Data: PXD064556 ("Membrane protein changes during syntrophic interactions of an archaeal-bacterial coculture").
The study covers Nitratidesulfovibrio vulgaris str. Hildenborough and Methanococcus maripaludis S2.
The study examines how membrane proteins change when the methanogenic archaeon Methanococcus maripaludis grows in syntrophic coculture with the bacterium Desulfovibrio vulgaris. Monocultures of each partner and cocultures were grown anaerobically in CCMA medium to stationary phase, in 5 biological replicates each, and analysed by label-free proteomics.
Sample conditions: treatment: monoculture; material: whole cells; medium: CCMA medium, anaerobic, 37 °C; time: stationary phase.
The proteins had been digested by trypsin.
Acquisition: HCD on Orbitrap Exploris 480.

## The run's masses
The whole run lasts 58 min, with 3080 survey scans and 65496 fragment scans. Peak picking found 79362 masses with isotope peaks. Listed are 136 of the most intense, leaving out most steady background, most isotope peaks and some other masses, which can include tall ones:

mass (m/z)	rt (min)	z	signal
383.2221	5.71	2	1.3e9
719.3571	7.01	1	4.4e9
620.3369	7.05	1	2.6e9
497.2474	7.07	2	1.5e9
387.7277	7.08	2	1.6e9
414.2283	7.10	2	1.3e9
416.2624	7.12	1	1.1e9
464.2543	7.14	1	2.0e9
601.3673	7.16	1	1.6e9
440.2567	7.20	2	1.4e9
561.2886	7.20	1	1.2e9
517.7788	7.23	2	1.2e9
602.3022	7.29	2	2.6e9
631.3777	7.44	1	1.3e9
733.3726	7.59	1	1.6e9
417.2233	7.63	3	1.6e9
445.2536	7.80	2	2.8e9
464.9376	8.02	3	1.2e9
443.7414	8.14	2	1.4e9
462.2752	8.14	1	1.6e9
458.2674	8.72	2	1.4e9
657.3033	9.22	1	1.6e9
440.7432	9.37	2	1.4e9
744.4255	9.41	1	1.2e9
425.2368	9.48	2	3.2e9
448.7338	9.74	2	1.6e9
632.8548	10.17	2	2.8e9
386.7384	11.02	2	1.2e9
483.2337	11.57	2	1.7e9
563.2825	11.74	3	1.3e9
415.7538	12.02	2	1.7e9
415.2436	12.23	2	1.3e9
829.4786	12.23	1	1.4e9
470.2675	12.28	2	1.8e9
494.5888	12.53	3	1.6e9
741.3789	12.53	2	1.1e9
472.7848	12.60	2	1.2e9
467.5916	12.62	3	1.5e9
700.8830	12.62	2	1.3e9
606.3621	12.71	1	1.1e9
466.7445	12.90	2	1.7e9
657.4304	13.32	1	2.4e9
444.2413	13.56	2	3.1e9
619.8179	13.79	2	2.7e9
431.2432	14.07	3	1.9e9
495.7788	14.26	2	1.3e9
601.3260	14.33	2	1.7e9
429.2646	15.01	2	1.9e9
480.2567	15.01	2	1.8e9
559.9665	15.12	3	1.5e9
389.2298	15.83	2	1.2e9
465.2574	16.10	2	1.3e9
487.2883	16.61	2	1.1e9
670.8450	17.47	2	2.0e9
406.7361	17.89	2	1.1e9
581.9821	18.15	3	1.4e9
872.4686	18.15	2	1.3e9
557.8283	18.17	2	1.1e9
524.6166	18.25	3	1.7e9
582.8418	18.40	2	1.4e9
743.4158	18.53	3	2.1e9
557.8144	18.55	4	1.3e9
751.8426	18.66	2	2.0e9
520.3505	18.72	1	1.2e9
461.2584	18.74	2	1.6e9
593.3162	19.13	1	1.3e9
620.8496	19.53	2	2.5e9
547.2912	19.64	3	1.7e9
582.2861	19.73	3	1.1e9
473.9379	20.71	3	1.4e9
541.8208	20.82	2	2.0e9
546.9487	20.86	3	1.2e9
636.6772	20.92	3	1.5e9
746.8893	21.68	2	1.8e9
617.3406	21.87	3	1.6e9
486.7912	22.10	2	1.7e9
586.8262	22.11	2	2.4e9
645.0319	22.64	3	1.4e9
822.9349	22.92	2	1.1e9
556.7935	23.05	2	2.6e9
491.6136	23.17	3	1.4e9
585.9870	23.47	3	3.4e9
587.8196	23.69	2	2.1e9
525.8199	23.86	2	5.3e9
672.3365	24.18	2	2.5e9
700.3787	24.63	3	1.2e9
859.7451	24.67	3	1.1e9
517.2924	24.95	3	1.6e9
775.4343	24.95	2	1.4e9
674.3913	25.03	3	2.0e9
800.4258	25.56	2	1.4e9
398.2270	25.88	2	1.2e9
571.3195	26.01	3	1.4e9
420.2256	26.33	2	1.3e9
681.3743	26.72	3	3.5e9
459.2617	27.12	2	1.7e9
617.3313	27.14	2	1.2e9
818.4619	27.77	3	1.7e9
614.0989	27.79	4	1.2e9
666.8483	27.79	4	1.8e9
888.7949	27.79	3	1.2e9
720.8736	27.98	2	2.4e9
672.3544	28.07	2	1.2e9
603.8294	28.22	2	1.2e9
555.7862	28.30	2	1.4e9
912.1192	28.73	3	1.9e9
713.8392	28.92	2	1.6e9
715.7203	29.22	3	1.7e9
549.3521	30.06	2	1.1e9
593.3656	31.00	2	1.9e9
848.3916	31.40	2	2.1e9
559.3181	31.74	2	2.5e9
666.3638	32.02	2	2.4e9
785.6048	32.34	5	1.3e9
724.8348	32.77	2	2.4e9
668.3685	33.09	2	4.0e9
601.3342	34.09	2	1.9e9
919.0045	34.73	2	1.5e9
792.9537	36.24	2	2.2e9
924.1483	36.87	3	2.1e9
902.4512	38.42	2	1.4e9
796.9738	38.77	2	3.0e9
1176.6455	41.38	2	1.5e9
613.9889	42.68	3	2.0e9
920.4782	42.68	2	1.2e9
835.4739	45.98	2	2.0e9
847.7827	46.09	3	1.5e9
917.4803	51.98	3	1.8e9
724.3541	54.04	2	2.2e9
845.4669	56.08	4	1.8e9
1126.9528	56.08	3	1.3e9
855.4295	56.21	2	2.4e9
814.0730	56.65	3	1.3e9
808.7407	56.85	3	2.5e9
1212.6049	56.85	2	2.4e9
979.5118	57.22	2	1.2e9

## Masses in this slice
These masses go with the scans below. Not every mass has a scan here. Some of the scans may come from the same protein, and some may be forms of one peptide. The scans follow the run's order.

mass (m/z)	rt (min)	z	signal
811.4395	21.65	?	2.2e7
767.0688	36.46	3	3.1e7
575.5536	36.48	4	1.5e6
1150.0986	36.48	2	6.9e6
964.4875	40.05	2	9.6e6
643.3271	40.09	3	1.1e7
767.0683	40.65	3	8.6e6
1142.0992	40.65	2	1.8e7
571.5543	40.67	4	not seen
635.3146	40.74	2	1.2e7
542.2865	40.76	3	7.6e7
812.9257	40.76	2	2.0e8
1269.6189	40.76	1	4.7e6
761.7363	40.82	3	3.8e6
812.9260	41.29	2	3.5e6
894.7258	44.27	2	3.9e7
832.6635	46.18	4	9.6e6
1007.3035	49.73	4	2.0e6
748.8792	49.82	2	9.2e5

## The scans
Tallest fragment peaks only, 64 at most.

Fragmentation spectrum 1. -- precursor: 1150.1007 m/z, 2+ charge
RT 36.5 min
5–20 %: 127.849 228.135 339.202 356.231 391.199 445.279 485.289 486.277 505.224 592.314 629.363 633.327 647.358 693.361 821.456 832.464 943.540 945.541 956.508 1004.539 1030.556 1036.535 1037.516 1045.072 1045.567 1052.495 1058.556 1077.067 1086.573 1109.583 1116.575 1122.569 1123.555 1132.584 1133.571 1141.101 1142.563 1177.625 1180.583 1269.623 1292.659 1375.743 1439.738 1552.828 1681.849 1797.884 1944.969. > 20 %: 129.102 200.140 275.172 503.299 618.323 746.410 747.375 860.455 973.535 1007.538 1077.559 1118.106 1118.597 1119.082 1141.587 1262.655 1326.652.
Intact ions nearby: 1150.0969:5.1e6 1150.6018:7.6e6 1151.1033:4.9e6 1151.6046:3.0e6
Peaks accounted for: 275.172 [y2 +KQ], 445.279 [y4 +GL], 592.314 [y5 +M(ox)], 693.361 [y6 +T], 821.456 [y7 +K], 1007.538 [y8 +W], 1122.569 [y9 +D], 1269.623 [y10 +F], 1326.652 [y11 +G], 1439.738 [y12 +I], 1552.828 [y13 +L], 1681.849 [y14 +E], 1036.535 [y17++ +KFD], 228.135 [b2 +NL], 356.231 [b3 +K], 503.299 [b4 +F], 618.323 [b5 +D], 747.375 [b6 +E], 860.455 [b7 +L], 973.535 [b8 +I], 1030.556 [b9 +G], 1177.625 [b10 +F], 1292.659 [b11 +D], 1077.067 [b18++], 629.363 [y6-CH4SO], 943.540 [y8-CH4SO], 1262.655 [y11-CH4SO], 1375.743 [y12-CH4SO], 1004.539 [y17-CH4SO++], 339.202 [b3-NH3], 485.289 [b4-H2O], 486.277 [b4-NH3], 956.508 [b8-NH3], 200.140 [a2], 832.464 [a7], 945.541 [a8], 1118.106 [p-CH4SO++], 1141.101 [p-H2O++], 1141.587 [p-NH3++], 391.199 [int KFD]
Suggested sequence: NLKFDELIGFDWKTM(ox)GLKQ (prob. 99%)
From: H(2)/formate:CoB-CoM heterodisulfide,ferredoxin reductase subunit C2 (hdrC2, Q6LYD7)

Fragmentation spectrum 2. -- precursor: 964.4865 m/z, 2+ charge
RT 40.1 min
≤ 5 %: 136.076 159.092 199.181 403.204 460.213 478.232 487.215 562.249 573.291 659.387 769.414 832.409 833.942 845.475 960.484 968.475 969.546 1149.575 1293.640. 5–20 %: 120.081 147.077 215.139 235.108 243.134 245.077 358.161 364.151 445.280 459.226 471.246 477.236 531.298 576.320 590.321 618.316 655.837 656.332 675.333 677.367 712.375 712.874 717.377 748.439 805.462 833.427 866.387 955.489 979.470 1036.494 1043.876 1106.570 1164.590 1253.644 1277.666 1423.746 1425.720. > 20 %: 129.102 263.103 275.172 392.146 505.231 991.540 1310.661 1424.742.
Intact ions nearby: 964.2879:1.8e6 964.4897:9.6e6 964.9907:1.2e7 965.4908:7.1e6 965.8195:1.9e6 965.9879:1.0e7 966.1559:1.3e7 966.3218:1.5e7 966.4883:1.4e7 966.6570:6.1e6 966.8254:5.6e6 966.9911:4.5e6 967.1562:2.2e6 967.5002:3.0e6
Peaks accounted for: 147.077 [y1 +Q], 275.172 [y2 +K], 445.280 [y4 +GL], 576.320 [y5 +M], 677.367 [y6 +T], 805.462 [y7 +K], 991.540 [y8 +W], 1106.570 [y9 +D], 1253.644 [y10 +F], 1310.661 [y11 +G], 655.837 [y11++], 1423.746 [y12 +I], 712.375 [y12++], 263.103 [b2 +FD], 392.146 [b3 +E], 505.231 [b4 +L], 618.316 [b5 +I], 675.333 [b6 +G], 1293.640 [y11-NH3], 235.108 [a2], 364.151 [a3], 477.236 [a4], 590.321 [a5], 955.489 [p-H2O++], 215.139 [int EL-CO], 243.134 [int EL], 245.077 [int DE], 358.161 [int DEL], 403.204 [int TMGL], 471.246 [int DELI], 120.081 [imm. F], 159.092 [imm. W], 712.874 [y12++ iso1], 1424.742 [y12 iso1]
Suggested sequence: FDELIGFDWKTMGLKQ (prob. 99%)
From: H(2)/formate:CoB-CoM heterodisulfide,ferredoxin reductase subunit C2 (hdrC2, Q6LYD7)

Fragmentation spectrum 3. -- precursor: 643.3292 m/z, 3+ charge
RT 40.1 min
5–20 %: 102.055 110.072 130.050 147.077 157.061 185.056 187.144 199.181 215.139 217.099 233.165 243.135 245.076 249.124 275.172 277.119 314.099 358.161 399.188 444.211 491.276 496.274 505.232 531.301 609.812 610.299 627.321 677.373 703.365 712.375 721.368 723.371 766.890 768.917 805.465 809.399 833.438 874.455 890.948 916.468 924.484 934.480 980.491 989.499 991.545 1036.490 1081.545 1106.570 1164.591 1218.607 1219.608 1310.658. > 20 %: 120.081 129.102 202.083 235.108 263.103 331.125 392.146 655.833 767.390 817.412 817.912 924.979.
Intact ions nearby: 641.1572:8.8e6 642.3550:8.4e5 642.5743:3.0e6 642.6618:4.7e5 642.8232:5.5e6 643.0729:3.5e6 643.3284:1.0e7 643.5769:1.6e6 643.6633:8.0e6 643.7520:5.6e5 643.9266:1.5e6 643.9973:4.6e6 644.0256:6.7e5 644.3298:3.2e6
The same neutral mass as scan 2, at another charge and at about the same time. Shared peaks include scan 2's y1, y2, y7, y8, y9, y11, y11++ and y12++.
Peaks accounted for: 147.077 [y1 +Q], 275.172 [y2 +K], 805.465 [y7], 991.545 [y8 +W], 496.274 [y8++], 1106.570 [y9 +D], 627.321 [y10++ +F], 1310.658 [y11 +G], 655.833 [y11++], 712.375 [y12++ +I], 768.917 [y13++ +L], 833.438 [y14++ +E], 890.948 [y15++ +D], 263.103 [b2 +FD], 392.146 [b3 +E], 505.232 [b4 +L], 130.050 [y1-NH3], 703.365 [y12-H2O++], 235.108 [a2], 358.161 [int DEL], 102.055 [imm. E], 120.081 [imm. F]
Suggested sequence: FDELIGFDWKTMGLKQ (prob. 99%)
From: H(2)/formate:CoB-CoM heterodisulfide,ferredoxin reductase subunit C2 (hdrC2, Q6LYD7)
Further peaks fit a co-eluting peptide: SNELFETLTSNIHFNVTEMGRK/4 at m/z 642.57, with 202.083 [b2], 331.125 [b3], 444.211 [b4], 491.276 [y4], 721.368 [y6], 934.480 [y8], 1081.545 [y9], 1218.607 [y10]

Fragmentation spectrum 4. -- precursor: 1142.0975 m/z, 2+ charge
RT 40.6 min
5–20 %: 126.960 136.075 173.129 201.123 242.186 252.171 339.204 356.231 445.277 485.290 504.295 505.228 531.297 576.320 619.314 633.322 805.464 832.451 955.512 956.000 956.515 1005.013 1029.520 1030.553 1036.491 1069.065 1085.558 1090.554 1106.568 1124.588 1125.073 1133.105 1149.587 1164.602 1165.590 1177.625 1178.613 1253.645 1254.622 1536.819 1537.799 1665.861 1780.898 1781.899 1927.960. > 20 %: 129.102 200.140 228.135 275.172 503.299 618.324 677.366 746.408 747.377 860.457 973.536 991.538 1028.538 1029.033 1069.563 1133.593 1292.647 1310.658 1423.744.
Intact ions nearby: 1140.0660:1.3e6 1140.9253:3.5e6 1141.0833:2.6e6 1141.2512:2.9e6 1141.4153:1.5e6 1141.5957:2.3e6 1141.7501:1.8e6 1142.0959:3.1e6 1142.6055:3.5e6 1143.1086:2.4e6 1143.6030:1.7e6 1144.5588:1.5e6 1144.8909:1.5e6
Compared with scan 1, this peptide measures about 16.01 Da lighter. The peaks in common include that scan's b6, b7, b8, b9, b10, b11, y2 and y4. Shifted by that mass, divided by the ion's charge: that scan's b18++ to 1069.065, y5 to 576.320, y6 to 677.366, y7 to 805.464, y8 to 991.538.
Peaks accounted for: 275.172 [y2 +KQ], 445.277 [y4 +GL], 576.320 [y5 +M], 677.366 [y6 +T], 805.464 [y7 +K], 991.538 [y8 +W], 1106.568 [y9 +D], 1253.645 [y10 +F], 1310.658 [y11 +G], 1423.744 [y12 +I], 1536.819 [y13 +L], 1665.861 [y14 +E], 1780.898 [y15 +D], 1927.960 [y16 +F], 1028.538 [y17++ +K], 228.135 [b2 +NL], 356.231 [b3 +K], 503.299 [b4 +F], 618.324 [b5 +D], 747.377 [b6 +E], 860.457 [b7 +L], 973.536 [b8 +I], 1030.553 [b9 +G], 1177.625 [b10 +F], 1292.647 [b11 +D], 1005.013 [b17++], 1069.065 [b18++ +K], 339.204 [b3-NH3], 485.290 [b4-H2O], 955.512 [b8-H2O], 956.515 [b8-NH3], 200.140 [a2], 1133.105 [p-H2O++], 1133.593 [p-NH3++], 242.186 [int LK], 505.228 [int FDEL], 1029.033 [y17++ iso1], 1069.563 [b18++ iso1], 1781.899 [y15 iso1]
Suggested sequence: NLKFDELIGFDWKTMGLKQ (prob. 99%)
From: H(2)/formate:CoB-CoM heterodisulfide,ferredoxin reductase subunit C2 (hdrC2, Q6LYD7)

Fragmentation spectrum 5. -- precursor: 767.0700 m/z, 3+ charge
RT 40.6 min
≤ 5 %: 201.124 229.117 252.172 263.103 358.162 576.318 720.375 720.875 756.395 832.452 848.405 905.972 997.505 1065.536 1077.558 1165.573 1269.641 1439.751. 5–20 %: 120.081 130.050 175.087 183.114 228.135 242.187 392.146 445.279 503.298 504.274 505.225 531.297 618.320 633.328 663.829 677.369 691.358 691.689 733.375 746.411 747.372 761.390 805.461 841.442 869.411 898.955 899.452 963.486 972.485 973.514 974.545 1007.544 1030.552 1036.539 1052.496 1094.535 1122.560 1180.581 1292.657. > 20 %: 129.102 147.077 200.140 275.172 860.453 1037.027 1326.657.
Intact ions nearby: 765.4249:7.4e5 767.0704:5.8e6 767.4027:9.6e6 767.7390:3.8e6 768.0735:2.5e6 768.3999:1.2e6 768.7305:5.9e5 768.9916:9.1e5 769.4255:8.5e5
The same neutral mass as scan 1, in a different charge state, but 4 min later. A modification may sit on another residue here, which would move the fragments between the two sites. Shared peaks include that scan's y2, y4, y8, y9, y10, y11, y12 and y17++.
Peaks accounted for: 147.077 [y1 +Q], 275.172 [y2 +K], 445.279 [y4 +GL], 576.318 [y5 +M], 677.369 [y6 +T], 805.461 [y7 +K], 1007.544 [y8 +W(ox)], 504.274 [y8++], 1122.560 [y9 +D], 1269.641 [y10 +F], 1326.657 [y11 +G], 663.829 [y11++], 1439.751 [y12 +I], 720.375 [y12++], 841.442 [y14++ +EL], 898.955 [y15++ +D], 972.485 [y16++ +F], 1036.539 [y17++ +K], 691.358 [y17+++], 228.135 [b2 +NL], 503.298 [b4 +KF], 618.320 [b5 +D], 747.372 [b6 +E], 860.453 [b7 +L], 1030.552 [b9 +IG], 1292.657 [b11 +FD], 130.050 [y1-NH3], 963.486 [y16-H2O++], 200.140 [a2], 761.390 [p-NH3+++], 242.187 [int LK], 263.103 [int FD], 358.162 [int DEL], 392.146 [int FDE], 120.081 [imm. F], 691.689 [y17+++ iso1], 720.875 [y12++ iso1], 899.452 [y15++ iso1]
Suggested sequence: NLKFDELIGFDW(ox)KTMGLKQ (prob. 95%)
From: H(2)/formate:CoB-CoM heterodisulfide,ferredoxin reductase subunit C2 (hdrC2, Q6LYD7)

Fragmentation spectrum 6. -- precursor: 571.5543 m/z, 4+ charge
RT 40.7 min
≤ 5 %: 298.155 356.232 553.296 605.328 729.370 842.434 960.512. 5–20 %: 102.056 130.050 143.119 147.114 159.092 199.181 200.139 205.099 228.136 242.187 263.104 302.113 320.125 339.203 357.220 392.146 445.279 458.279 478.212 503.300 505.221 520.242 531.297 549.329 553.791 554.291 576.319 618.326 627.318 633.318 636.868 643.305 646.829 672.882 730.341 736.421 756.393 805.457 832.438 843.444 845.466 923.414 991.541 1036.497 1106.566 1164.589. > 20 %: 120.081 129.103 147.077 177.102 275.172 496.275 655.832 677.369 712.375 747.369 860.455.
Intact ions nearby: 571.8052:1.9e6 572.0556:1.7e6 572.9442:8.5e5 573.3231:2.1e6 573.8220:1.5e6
The same neutral mass as scan 4, at another charge and at about the same time. The peaks in common include scan 4's b7, y2, y4, y5, y6, y7, y8 and y9.
Peaks accounted for: 147.077 [y1 +Q], 275.172 [y2 +K], 445.279 [y4 +GL], 576.319 [y5 +M], 677.369 [y6 +T], 805.457 [y7 +K], 991.541 [y8 +W], 496.275 [y8++], 1106.566 [y9 +D], 553.791 [y9++], 627.318 [y10++ +F], 655.832 [y11++ +G], 712.375 [y12++ +I], 228.136 [b2 +NL], 356.232 [b3 +K], 503.300 [b4 +F], 618.326 [b5 +D], 747.369 [b6 +E], 860.455 [b7 +L], 646.829 [b11++], 130.050 [y1-NH3], 339.203 [b3-NH3], 729.370 [b6-H2O], 730.341 [b6-NH3], 842.434 [b7-H2O], 200.139 [a2], 177.102 [int GF-CO], 205.099 [int GF], 242.187 [int LK], 263.104 [int FD], 302.113 [int DW], 320.125 [int GFD], 392.146 [int FDE], 520.242 [int KFDE], 102.056 [imm. E], 120.081 [imm. F], 159.092 [imm. W], 554.291 [y9++ iso1]
Suggested sequence: NLKFDELIGFDWKTMGLKQ (prob. 99%)
From: H(2)/formate:CoB-CoM heterodisulfide,ferredoxin reductase subunit C2 (hdrC2, Q6LYD7)

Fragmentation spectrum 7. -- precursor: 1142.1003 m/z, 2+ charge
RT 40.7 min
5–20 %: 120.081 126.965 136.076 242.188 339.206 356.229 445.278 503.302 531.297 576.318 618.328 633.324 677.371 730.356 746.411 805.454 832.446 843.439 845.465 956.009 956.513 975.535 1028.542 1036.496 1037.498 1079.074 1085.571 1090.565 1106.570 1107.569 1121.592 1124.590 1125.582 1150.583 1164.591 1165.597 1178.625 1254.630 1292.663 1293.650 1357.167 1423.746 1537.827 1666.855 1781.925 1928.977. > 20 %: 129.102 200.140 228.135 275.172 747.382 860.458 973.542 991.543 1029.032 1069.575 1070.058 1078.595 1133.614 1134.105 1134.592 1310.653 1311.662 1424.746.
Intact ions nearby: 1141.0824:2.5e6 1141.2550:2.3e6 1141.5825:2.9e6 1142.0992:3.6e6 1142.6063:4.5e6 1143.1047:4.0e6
The same neutral mass as scan 6, in a different charge state and at about the same time. Recurring here: that scan's b7, y2, y4, y5, y6, y7, y8 and y9.
Peaks accounted for: 275.172 [y2 +KQ], 445.278 [y4 +GL], 576.318 [y5 +M], 677.371 [y6 +T], 805.454 [y7 +K], 991.543 [y8 +W], 1106.570 [y9 +D], 1310.653 [y11 +GF], 1423.746 [y12 +I], 1028.542 [y17++], 228.135 [b2 +NL], 356.229 [b3 +K], 503.302 [b4 +F], 618.328 [b5 +D], 860.458 [b7 +EL], 973.542 [b8 +I], 1292.663 [b11 +GFD], 1293.650 [y11-NH3], 339.206 [b3-NH3], 843.439 [b7-NH3], 956.513 [b8-NH3], 200.140 [a2], 120.081 [imm. F], 1107.569 [y9 iso1]
Suggested sequence: NLKFDELIGFDWKTMGLKQ (prob. 99%)
From: H(2)/formate:CoB-CoM heterodisulfide,ferredoxin reductase subunit C2 (hdrC2, Q6LYD7)

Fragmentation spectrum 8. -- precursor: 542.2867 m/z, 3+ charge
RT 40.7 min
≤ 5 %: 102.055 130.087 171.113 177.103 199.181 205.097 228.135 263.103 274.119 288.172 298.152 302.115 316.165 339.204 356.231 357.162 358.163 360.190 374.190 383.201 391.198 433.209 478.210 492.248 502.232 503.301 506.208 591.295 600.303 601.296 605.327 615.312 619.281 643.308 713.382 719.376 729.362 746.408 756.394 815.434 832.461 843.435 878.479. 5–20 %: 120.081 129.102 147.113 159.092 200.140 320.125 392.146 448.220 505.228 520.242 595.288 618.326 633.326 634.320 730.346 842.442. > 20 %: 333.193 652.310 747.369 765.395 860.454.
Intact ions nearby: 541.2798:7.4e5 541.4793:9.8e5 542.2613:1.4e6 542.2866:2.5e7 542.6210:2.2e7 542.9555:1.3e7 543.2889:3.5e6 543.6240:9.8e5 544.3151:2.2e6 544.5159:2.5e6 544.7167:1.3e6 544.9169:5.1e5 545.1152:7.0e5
Relative to scan 4, this peptide measures about 658.34 Da lighter. The peaks in common include scan 4's b2, b3, b4, b5, b6 and b7. Moved by the same mass: that scan's y8 to 333.193 (y2 here), y9 to 448.220 (y3 here), y10 to 595.288 (y4 here), y11 to 652.310 (y5 here), y12 to 765.395 (y6 here).
Peaks accounted for: 147.113 [y1 +K], 333.193 [y2 +W], 448.220 [y3 +D], 595.288 [y4 +F], 652.310 [y5 +G], 765.395 [y6 +I], 383.201 [y6++], 878.479 [y7 +L], 228.135 [b2 +NL], 356.231 [b3 +K], 503.301 [b4 +F], 618.326 [b5 +D], 747.369 [b6 +E], 374.190 [b6++], 860.454 [b7 +L], 129.102 [y1-H2O], 130.087 [y1-NH3], 316.165 [y2-NH3], 339.204 [b3-NH3], 601.296 [b5-NH3], 729.362 [b6-H2O], 730.346 [b6-NH3], 842.442 [b7-H2O], 843.435 [b7-NH3], 200.140 [a2], 719.376 [a6], 832.461 [a7], 171.113 [int IG], 177.103 [int GF-CO], 205.097 [int GF], 263.103 [int FD], 274.119 [int DW-CO], 302.115 [int DW], 320.125 [int GFD], 358.163 [int DEL], 391.198 [int KFD], 392.146 [int FDE], 433.209 [int IGFD], 505.228 [int FDEL], 506.208 [int GFDW], 520.242 [int KFDE], 102.055 [imm. E], 120.081 [imm. F], 159.092 [imm. W]
Suggested sequence: NLKFDELIGFDWK (prob. 99%)
From: H(2)/formate:CoB-CoM heterodisulfide,ferredoxin reductase subunit C2 (hdrC2, Q6LYD7)

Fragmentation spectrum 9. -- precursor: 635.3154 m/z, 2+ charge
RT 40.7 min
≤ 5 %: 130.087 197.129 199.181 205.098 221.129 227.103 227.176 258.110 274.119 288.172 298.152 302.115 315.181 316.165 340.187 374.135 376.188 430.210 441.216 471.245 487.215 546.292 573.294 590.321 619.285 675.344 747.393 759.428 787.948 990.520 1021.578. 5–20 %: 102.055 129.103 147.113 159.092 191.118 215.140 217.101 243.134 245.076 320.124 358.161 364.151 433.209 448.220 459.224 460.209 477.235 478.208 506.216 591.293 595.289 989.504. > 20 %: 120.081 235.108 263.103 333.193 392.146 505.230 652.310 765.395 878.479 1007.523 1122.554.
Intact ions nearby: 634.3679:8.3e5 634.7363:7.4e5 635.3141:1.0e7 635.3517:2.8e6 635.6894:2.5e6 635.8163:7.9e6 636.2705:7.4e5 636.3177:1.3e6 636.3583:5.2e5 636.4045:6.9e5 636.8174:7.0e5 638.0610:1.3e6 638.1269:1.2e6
Relative to scan 8, this peptide measures about 355.22 Da lighter. Recurring here: scan 8's y1, y2, y3, y4, y5, y6 and y7. Shifted by that mass: scan 8's b5 to 263.103 (b2 here), b6 to 392.146 (b3 here), b7 to 505.230 (b4 here).
Peaks accounted for: 147.113 [y1 +K], 333.193 [y2 +W], 448.220 [y3 +D], 595.289 [y4 +F], 652.310 [y5 +G], 765.395 [y6 +I], 878.479 [y7 +L], 1007.523 [y8 +E], 1122.554 [y9 +D], 263.103 [b2 +FD], 392.146 [b3 +E], 505.230 [b4 +L], 129.103 [y1-H2O], 130.087 [y1-NH3], 315.181 [y2-H2O], 316.165 [y2-NH3], 430.210 [y3-H2O], 989.504 [y8-H2O], 374.135 [b3-H2O], 487.215 [b4-H2O], 235.108 [a2], 364.151 [a3], 477.235 [a4], 199.181 [int LI-CO], 205.098 [int GF], 215.140 [int EL-CO], 227.176 [int LI], 243.134 [int EL], 245.076 [int DE], 274.119 [int DW-CO], 302.115 [int DW], 320.124 [int GFD], 358.161 [int DEL], 433.209 [int IGFD], 471.245 [int DELI], 102.055 [imm. E], 120.081 [imm. F], 159.092 [imm. W]
Suggested sequence: FDELIGFDWK (prob. 99%)
From: H(2)/formate:CoB-CoM heterodisulfide,ferredoxin reductase subunit C2 (hdrC2, Q6LYD7)

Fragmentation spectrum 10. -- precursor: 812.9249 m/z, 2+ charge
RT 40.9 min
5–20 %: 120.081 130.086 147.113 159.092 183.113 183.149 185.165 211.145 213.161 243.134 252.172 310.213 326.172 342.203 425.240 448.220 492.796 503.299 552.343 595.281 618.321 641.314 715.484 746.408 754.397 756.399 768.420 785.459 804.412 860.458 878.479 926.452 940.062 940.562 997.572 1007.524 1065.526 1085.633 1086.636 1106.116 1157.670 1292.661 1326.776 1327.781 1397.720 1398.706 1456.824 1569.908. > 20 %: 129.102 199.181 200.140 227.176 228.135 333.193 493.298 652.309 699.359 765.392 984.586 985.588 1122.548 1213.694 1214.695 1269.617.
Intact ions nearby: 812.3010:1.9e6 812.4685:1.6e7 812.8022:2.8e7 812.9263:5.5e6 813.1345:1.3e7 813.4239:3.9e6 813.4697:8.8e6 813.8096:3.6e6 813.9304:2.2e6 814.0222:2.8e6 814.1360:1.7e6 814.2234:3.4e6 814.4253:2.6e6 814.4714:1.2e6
Same neutral mass as scan 8, in a different charge state and at about the same time. Shared peaks include that scan's b5, b7, y1, y2, y3, y5, y6 and y7.
Peaks accounted for: 147.113 [y1 +K], 333.193 [y2 +W], 448.220 [y3 +D], 652.309 [y5 +GF], 765.392 [y6 +I], 878.479 [y7 +L], 1007.524 [y8 +E], 1122.548 [y9 +D], 1269.617 [y10 +F], 1397.720 [y11 +K], 699.359 [y11++], 228.135 [b2 +NL], 503.299 [b4 +KF], 618.321 [b5 +D], 860.458 [b7 +EL], 1292.661 [b11], 129.102 [y1-H2O], 130.086 [y1-NH3], 200.140 [a2], 804.412 [p-NH3++], 120.081 [imm. F], 159.092 [imm. W]
Suggested sequence: NLKFDELIGFDWK (prob. 99%)
From: H(2)/formate:CoB-CoM heterodisulfide,ferredoxin reductase subunit C2 (hdrC2, Q6LYD7)
Further peaks fit a co-eluting peptide: LLDTDPLVLEIGATPGDVVKITR/3 at m/z 812.47, with 227.176 [b2], 342.203 [b3], 715.484 [y6], 768.420 [b7], 984.586 [y9], 1085.633 [y10], 1213.694 [y12], 1326.776 [y13]

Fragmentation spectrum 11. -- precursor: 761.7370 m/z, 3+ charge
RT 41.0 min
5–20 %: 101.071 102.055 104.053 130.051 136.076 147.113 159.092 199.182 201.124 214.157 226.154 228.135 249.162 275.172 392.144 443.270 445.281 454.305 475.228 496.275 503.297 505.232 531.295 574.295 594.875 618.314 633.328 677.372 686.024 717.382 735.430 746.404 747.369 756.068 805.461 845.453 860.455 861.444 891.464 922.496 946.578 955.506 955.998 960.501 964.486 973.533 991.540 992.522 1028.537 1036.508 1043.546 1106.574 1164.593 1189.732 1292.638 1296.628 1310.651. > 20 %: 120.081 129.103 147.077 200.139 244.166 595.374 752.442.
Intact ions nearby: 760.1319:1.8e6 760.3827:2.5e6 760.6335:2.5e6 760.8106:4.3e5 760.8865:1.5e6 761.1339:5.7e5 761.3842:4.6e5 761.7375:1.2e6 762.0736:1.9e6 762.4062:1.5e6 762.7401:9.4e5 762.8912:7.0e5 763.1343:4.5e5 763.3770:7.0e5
Same neutral mass as scan 6, at another charge and at about the same time. Recurring here: scan 6's y1, y2, y4, y6, y7, y8, y8++ and y9.
Peaks accounted for: 147.077 [y1 +Q], 275.172 [y2 +K], 445.281 [y4 +GL], 677.372 [y6 +TM], 805.461 [y7 +K], 991.540 [y8 +W], 496.275 [y8++], 1106.574 [y9 +D], 1310.651 [y11 +GF], 964.486 [y16++], 1028.537 [y17++ +K], 686.024 [y17+++], 228.135 [b2 +NL], 503.297 [b4 +KF], 747.369 [b6 +DE], 860.455 [b7 +L], 973.533 [b8 +I], 130.051 [y1-NH3], 200.139 [a2], 756.068 [p-NH3+++], 392.144 [int FDE], 505.232 [int FDEL], 101.071 [imm. Q], 102.055 [imm. E], 104.053 [imm. M], 120.081 [imm. F], 159.092 [imm. W]
Suggested sequence: NLKFDELIGFDWKTMGLKQ (prob. 99%)
From: H(2)/formate:CoB-CoM heterodisulfide,ferredoxin reductase subunit C2 (hdrC2, Q6LYD7)

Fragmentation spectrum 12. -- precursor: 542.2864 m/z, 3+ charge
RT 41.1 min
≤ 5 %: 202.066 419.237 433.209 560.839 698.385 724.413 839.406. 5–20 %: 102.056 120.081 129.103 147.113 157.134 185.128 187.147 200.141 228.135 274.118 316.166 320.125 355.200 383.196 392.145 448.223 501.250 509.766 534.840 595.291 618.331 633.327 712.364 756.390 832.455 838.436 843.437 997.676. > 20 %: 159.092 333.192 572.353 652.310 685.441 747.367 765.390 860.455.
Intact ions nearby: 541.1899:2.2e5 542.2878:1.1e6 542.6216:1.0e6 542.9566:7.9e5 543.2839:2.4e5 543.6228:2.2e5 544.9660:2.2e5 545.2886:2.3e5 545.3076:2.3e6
The same precursor as scan 8 and at about the same time. Shared peaks include that scan's b7, y1, y2, y3, y4, y5, y6 and y6++.
Peaks accounted for: 147.113 [y1 +K], 333.192 [y2 +W], 448.223 [y3 +D], 595.291 [y4 +F], 652.310 [y5 +G], 765.390 [y6 +I], 383.196 [y6++], 228.135 [b2 +NL], 618.331 [b5 +KFD], 747.367 [b6 +E], 860.455 [b7 +L], 129.103 [y1-H2O], 316.166 [y2-NH3], 843.437 [b7-NH3], 200.141 [a2], 832.455 [a7], 320.125 [int GFD], 392.145 [int FDE], 433.209 [int IGFD], 102.056 [imm. E], 120.081 [imm. F], 159.092 [imm. W]
Suggested sequence: NLKFDELIGFDWK (prob. 99%)
From: H(2)/formate:CoB-CoM heterodisulfide,ferredoxin reductase subunit C2 (hdrC2, Q6LYD7)

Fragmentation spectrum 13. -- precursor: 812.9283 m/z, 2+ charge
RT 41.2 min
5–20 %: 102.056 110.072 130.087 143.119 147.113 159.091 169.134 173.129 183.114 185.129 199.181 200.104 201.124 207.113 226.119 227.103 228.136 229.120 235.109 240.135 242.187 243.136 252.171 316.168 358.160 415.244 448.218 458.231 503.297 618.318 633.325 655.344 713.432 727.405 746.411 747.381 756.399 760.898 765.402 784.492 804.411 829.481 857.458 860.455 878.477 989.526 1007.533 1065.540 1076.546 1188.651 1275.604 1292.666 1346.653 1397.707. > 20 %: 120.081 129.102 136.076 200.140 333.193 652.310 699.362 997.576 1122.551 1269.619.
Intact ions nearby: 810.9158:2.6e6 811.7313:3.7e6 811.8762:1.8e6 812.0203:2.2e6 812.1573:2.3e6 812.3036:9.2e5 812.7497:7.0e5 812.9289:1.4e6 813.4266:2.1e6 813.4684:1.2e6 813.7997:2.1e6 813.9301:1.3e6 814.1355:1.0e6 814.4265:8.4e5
Same neutral mass as scan 8, at another charge and at about the same time. Recurring here: that scan's b6, b7, y1, y2, y3, y5, y6 and y7.
Peaks accounted for: 147.113 [y1 +K], 333.193 [y2 +W], 448.218 [y3 +D], 652.310 [y5 +GF], 765.402 [y6 +I], 878.477 [y7 +L], 1007.533 [y8 +E], 1122.551 [y9 +D], 1269.619 [y10 +F], 1397.707 [y11 +K], 699.362 [y11++], 228.136 [b2 +NL], 503.297 [b4 +KF], 618.318 [b5 +D], 747.381 [b6 +E], 860.455 [b7 +L], 1292.666 [b11], 129.102 [y1-H2O], 130.087 [y1-NH3], 316.168 [y2-NH3], 989.526 [y8-H2O], 1275.604 [b11-NH3], 200.140 [a2], 804.411 [p-NH3++], 242.187 [int LK], 243.136 [int EL], 358.160 [int DEL], 102.056 [imm. E], 120.081 [imm. F], 159.091 [imm. W]
Suggested sequence: NLKFDELIGFDWK (prob. 99%)
From: H(2)/formate:CoB-CoM heterodisulfide,ferredoxin reductase subunit C2 (hdrC2, Q6LYD7)

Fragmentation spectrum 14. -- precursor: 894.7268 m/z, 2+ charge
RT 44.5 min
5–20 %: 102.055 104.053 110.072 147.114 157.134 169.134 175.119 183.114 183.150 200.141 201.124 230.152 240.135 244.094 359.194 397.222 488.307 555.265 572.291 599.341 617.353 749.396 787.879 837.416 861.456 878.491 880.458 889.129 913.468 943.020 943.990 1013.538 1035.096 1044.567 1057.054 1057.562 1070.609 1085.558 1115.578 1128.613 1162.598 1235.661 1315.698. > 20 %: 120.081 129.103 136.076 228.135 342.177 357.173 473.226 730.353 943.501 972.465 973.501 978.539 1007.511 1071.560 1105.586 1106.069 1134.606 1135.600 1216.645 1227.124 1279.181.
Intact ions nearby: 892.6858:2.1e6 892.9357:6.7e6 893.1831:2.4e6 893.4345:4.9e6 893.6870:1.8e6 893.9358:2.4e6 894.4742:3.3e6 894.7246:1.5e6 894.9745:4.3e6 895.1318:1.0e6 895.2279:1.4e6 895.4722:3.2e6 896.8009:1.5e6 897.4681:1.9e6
Peaks accounted for: no ion series assigned
Suggested sequence: unknown

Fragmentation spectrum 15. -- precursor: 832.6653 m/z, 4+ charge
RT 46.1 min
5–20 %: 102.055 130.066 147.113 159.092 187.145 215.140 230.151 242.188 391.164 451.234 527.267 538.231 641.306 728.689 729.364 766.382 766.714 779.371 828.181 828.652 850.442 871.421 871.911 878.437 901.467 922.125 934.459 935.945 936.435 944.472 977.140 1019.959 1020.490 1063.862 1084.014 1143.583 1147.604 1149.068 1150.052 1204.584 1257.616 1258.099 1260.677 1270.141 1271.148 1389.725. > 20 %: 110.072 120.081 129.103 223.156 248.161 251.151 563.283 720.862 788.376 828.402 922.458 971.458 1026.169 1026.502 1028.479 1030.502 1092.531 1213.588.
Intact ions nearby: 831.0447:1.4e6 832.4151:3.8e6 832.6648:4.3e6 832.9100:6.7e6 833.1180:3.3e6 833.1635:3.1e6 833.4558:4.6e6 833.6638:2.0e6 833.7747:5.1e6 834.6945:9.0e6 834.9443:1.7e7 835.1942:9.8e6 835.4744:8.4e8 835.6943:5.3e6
Peaks accounted for: no ion series assigned
Suggested sequence: not identified

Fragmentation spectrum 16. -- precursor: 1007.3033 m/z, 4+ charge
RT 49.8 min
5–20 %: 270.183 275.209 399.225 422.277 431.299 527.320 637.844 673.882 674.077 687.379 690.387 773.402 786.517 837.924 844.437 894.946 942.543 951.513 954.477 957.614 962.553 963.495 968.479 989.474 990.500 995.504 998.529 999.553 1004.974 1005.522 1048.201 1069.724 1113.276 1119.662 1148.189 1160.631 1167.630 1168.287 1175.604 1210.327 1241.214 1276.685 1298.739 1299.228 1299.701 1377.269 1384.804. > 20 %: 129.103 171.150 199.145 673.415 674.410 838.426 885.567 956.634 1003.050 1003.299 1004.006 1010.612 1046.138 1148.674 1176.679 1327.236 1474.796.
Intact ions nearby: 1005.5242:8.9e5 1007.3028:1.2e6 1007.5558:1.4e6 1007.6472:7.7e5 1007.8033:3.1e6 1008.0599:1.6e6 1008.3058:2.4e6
Peaks accounted for: no ion series assigned
Suggested sequence: none found

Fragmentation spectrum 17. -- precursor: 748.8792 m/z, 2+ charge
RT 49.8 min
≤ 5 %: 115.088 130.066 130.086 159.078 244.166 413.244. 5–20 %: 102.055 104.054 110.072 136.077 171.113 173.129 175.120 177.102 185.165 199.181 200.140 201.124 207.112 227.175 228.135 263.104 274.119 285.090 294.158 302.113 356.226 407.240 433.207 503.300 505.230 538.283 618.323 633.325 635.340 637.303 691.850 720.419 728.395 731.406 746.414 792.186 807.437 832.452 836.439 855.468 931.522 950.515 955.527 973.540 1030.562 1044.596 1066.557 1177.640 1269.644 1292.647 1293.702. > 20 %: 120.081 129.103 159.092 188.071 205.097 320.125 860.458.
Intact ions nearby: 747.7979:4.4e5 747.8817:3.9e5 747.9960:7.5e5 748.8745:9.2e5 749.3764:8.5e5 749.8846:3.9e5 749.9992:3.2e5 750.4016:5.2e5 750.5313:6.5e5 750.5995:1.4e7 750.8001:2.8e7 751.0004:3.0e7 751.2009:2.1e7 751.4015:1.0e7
Relative to scan 10, this peptide measures about 128.09 Da lighter. Recurring here: scan 10's b2, b4, b5, b7 and b11. Moved by the same mass: that scan's y2 to 205.097 (y1 here), y3 to 320.125 (y2 here), y6 to 637.303 (y5 here).
Peaks accounted for: 205.097 [y1 +W], 320.125 [y2 +D], 637.303 [y5 +IGF], 691.850 [y11++], 228.135 [b2 +NL], 356.226 [b3 +K], 503.300 [b4 +F], 618.323 [b5 +D], 860.458 [b7 +EL], 973.540 [b8 +I], 1030.562 [b9 +G], 1177.640 [b10 +F], 1292.647 [b11 +D], 302.113 [y2-H2O], 955.527 [b8-H2O], 200.140 [a2], 171.113 [int IG], 199.181 [int LI-CO], 227.175 [int LI], 263.104 [int FD], 413.244 [int ELIG], 433.207 [int IGFD], 505.230 [int FDEL], 102.055 [imm. E], 120.081 [imm. F], 159.092 [imm. W]
Suggested sequence: NLKFDELIGFDW (prob. 99%)
From: H(2)/formate:CoB-CoM heterodisulfide,ferredoxin reductase subunit C2 (hdrC2, Q6LYD7)

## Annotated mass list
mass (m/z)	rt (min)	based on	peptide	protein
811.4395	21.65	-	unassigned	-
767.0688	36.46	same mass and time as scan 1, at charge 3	NLKFDELIGFDWKTM(ox)GLKQ	hdrC2
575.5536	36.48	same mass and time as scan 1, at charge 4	NLKFDELIGFDWKTM(ox)GLKQ	hdrC2
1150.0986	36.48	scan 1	NLKFDELIGFDWKTM(ox)GLKQ	hdrC2
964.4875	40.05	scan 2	FDELIGFDWKTMGLKQ	hdrC2
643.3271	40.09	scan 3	FDELIGFDWKTMGLKQ	hdrC2
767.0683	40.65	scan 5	NLKFDELIGFDW(ox)KTMGLKQ	hdrC2
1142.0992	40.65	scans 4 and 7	NLKFDELIGFDWKTMGLKQ	hdrC2
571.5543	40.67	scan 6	NLKFDELIGFDWKTMGLKQ	hdrC2
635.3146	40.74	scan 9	FDELIGFDWK	hdrC2
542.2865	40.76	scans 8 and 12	NLKFDELIGFDWK	hdrC2
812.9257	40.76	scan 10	NLKFDELIGFDWK	hdrC2
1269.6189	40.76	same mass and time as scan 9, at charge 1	FDELIGFDWK	hdrC2
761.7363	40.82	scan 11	NLKFDELIGFDWKTMGLKQ	hdrC2
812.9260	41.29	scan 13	NLKFDELIGFDWK	hdrC2
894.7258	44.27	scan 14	unassigned	-
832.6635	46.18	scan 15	unassigned	-
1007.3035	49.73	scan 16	unassigned	-
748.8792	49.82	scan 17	NLKFDELIGFDW	hdrC2

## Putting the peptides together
- Scans 1, 2, 3, 4, 5, 6, 7, 8, 9, 10, 11, 12, 13 and 17: 5 peptides of H(2)/formate:CoB-CoM heterodisulfide,ferredoxin reductase subunit C2 (hdrC2, Q6LYD7). These scans cover residues 166-184 of its 184 residues.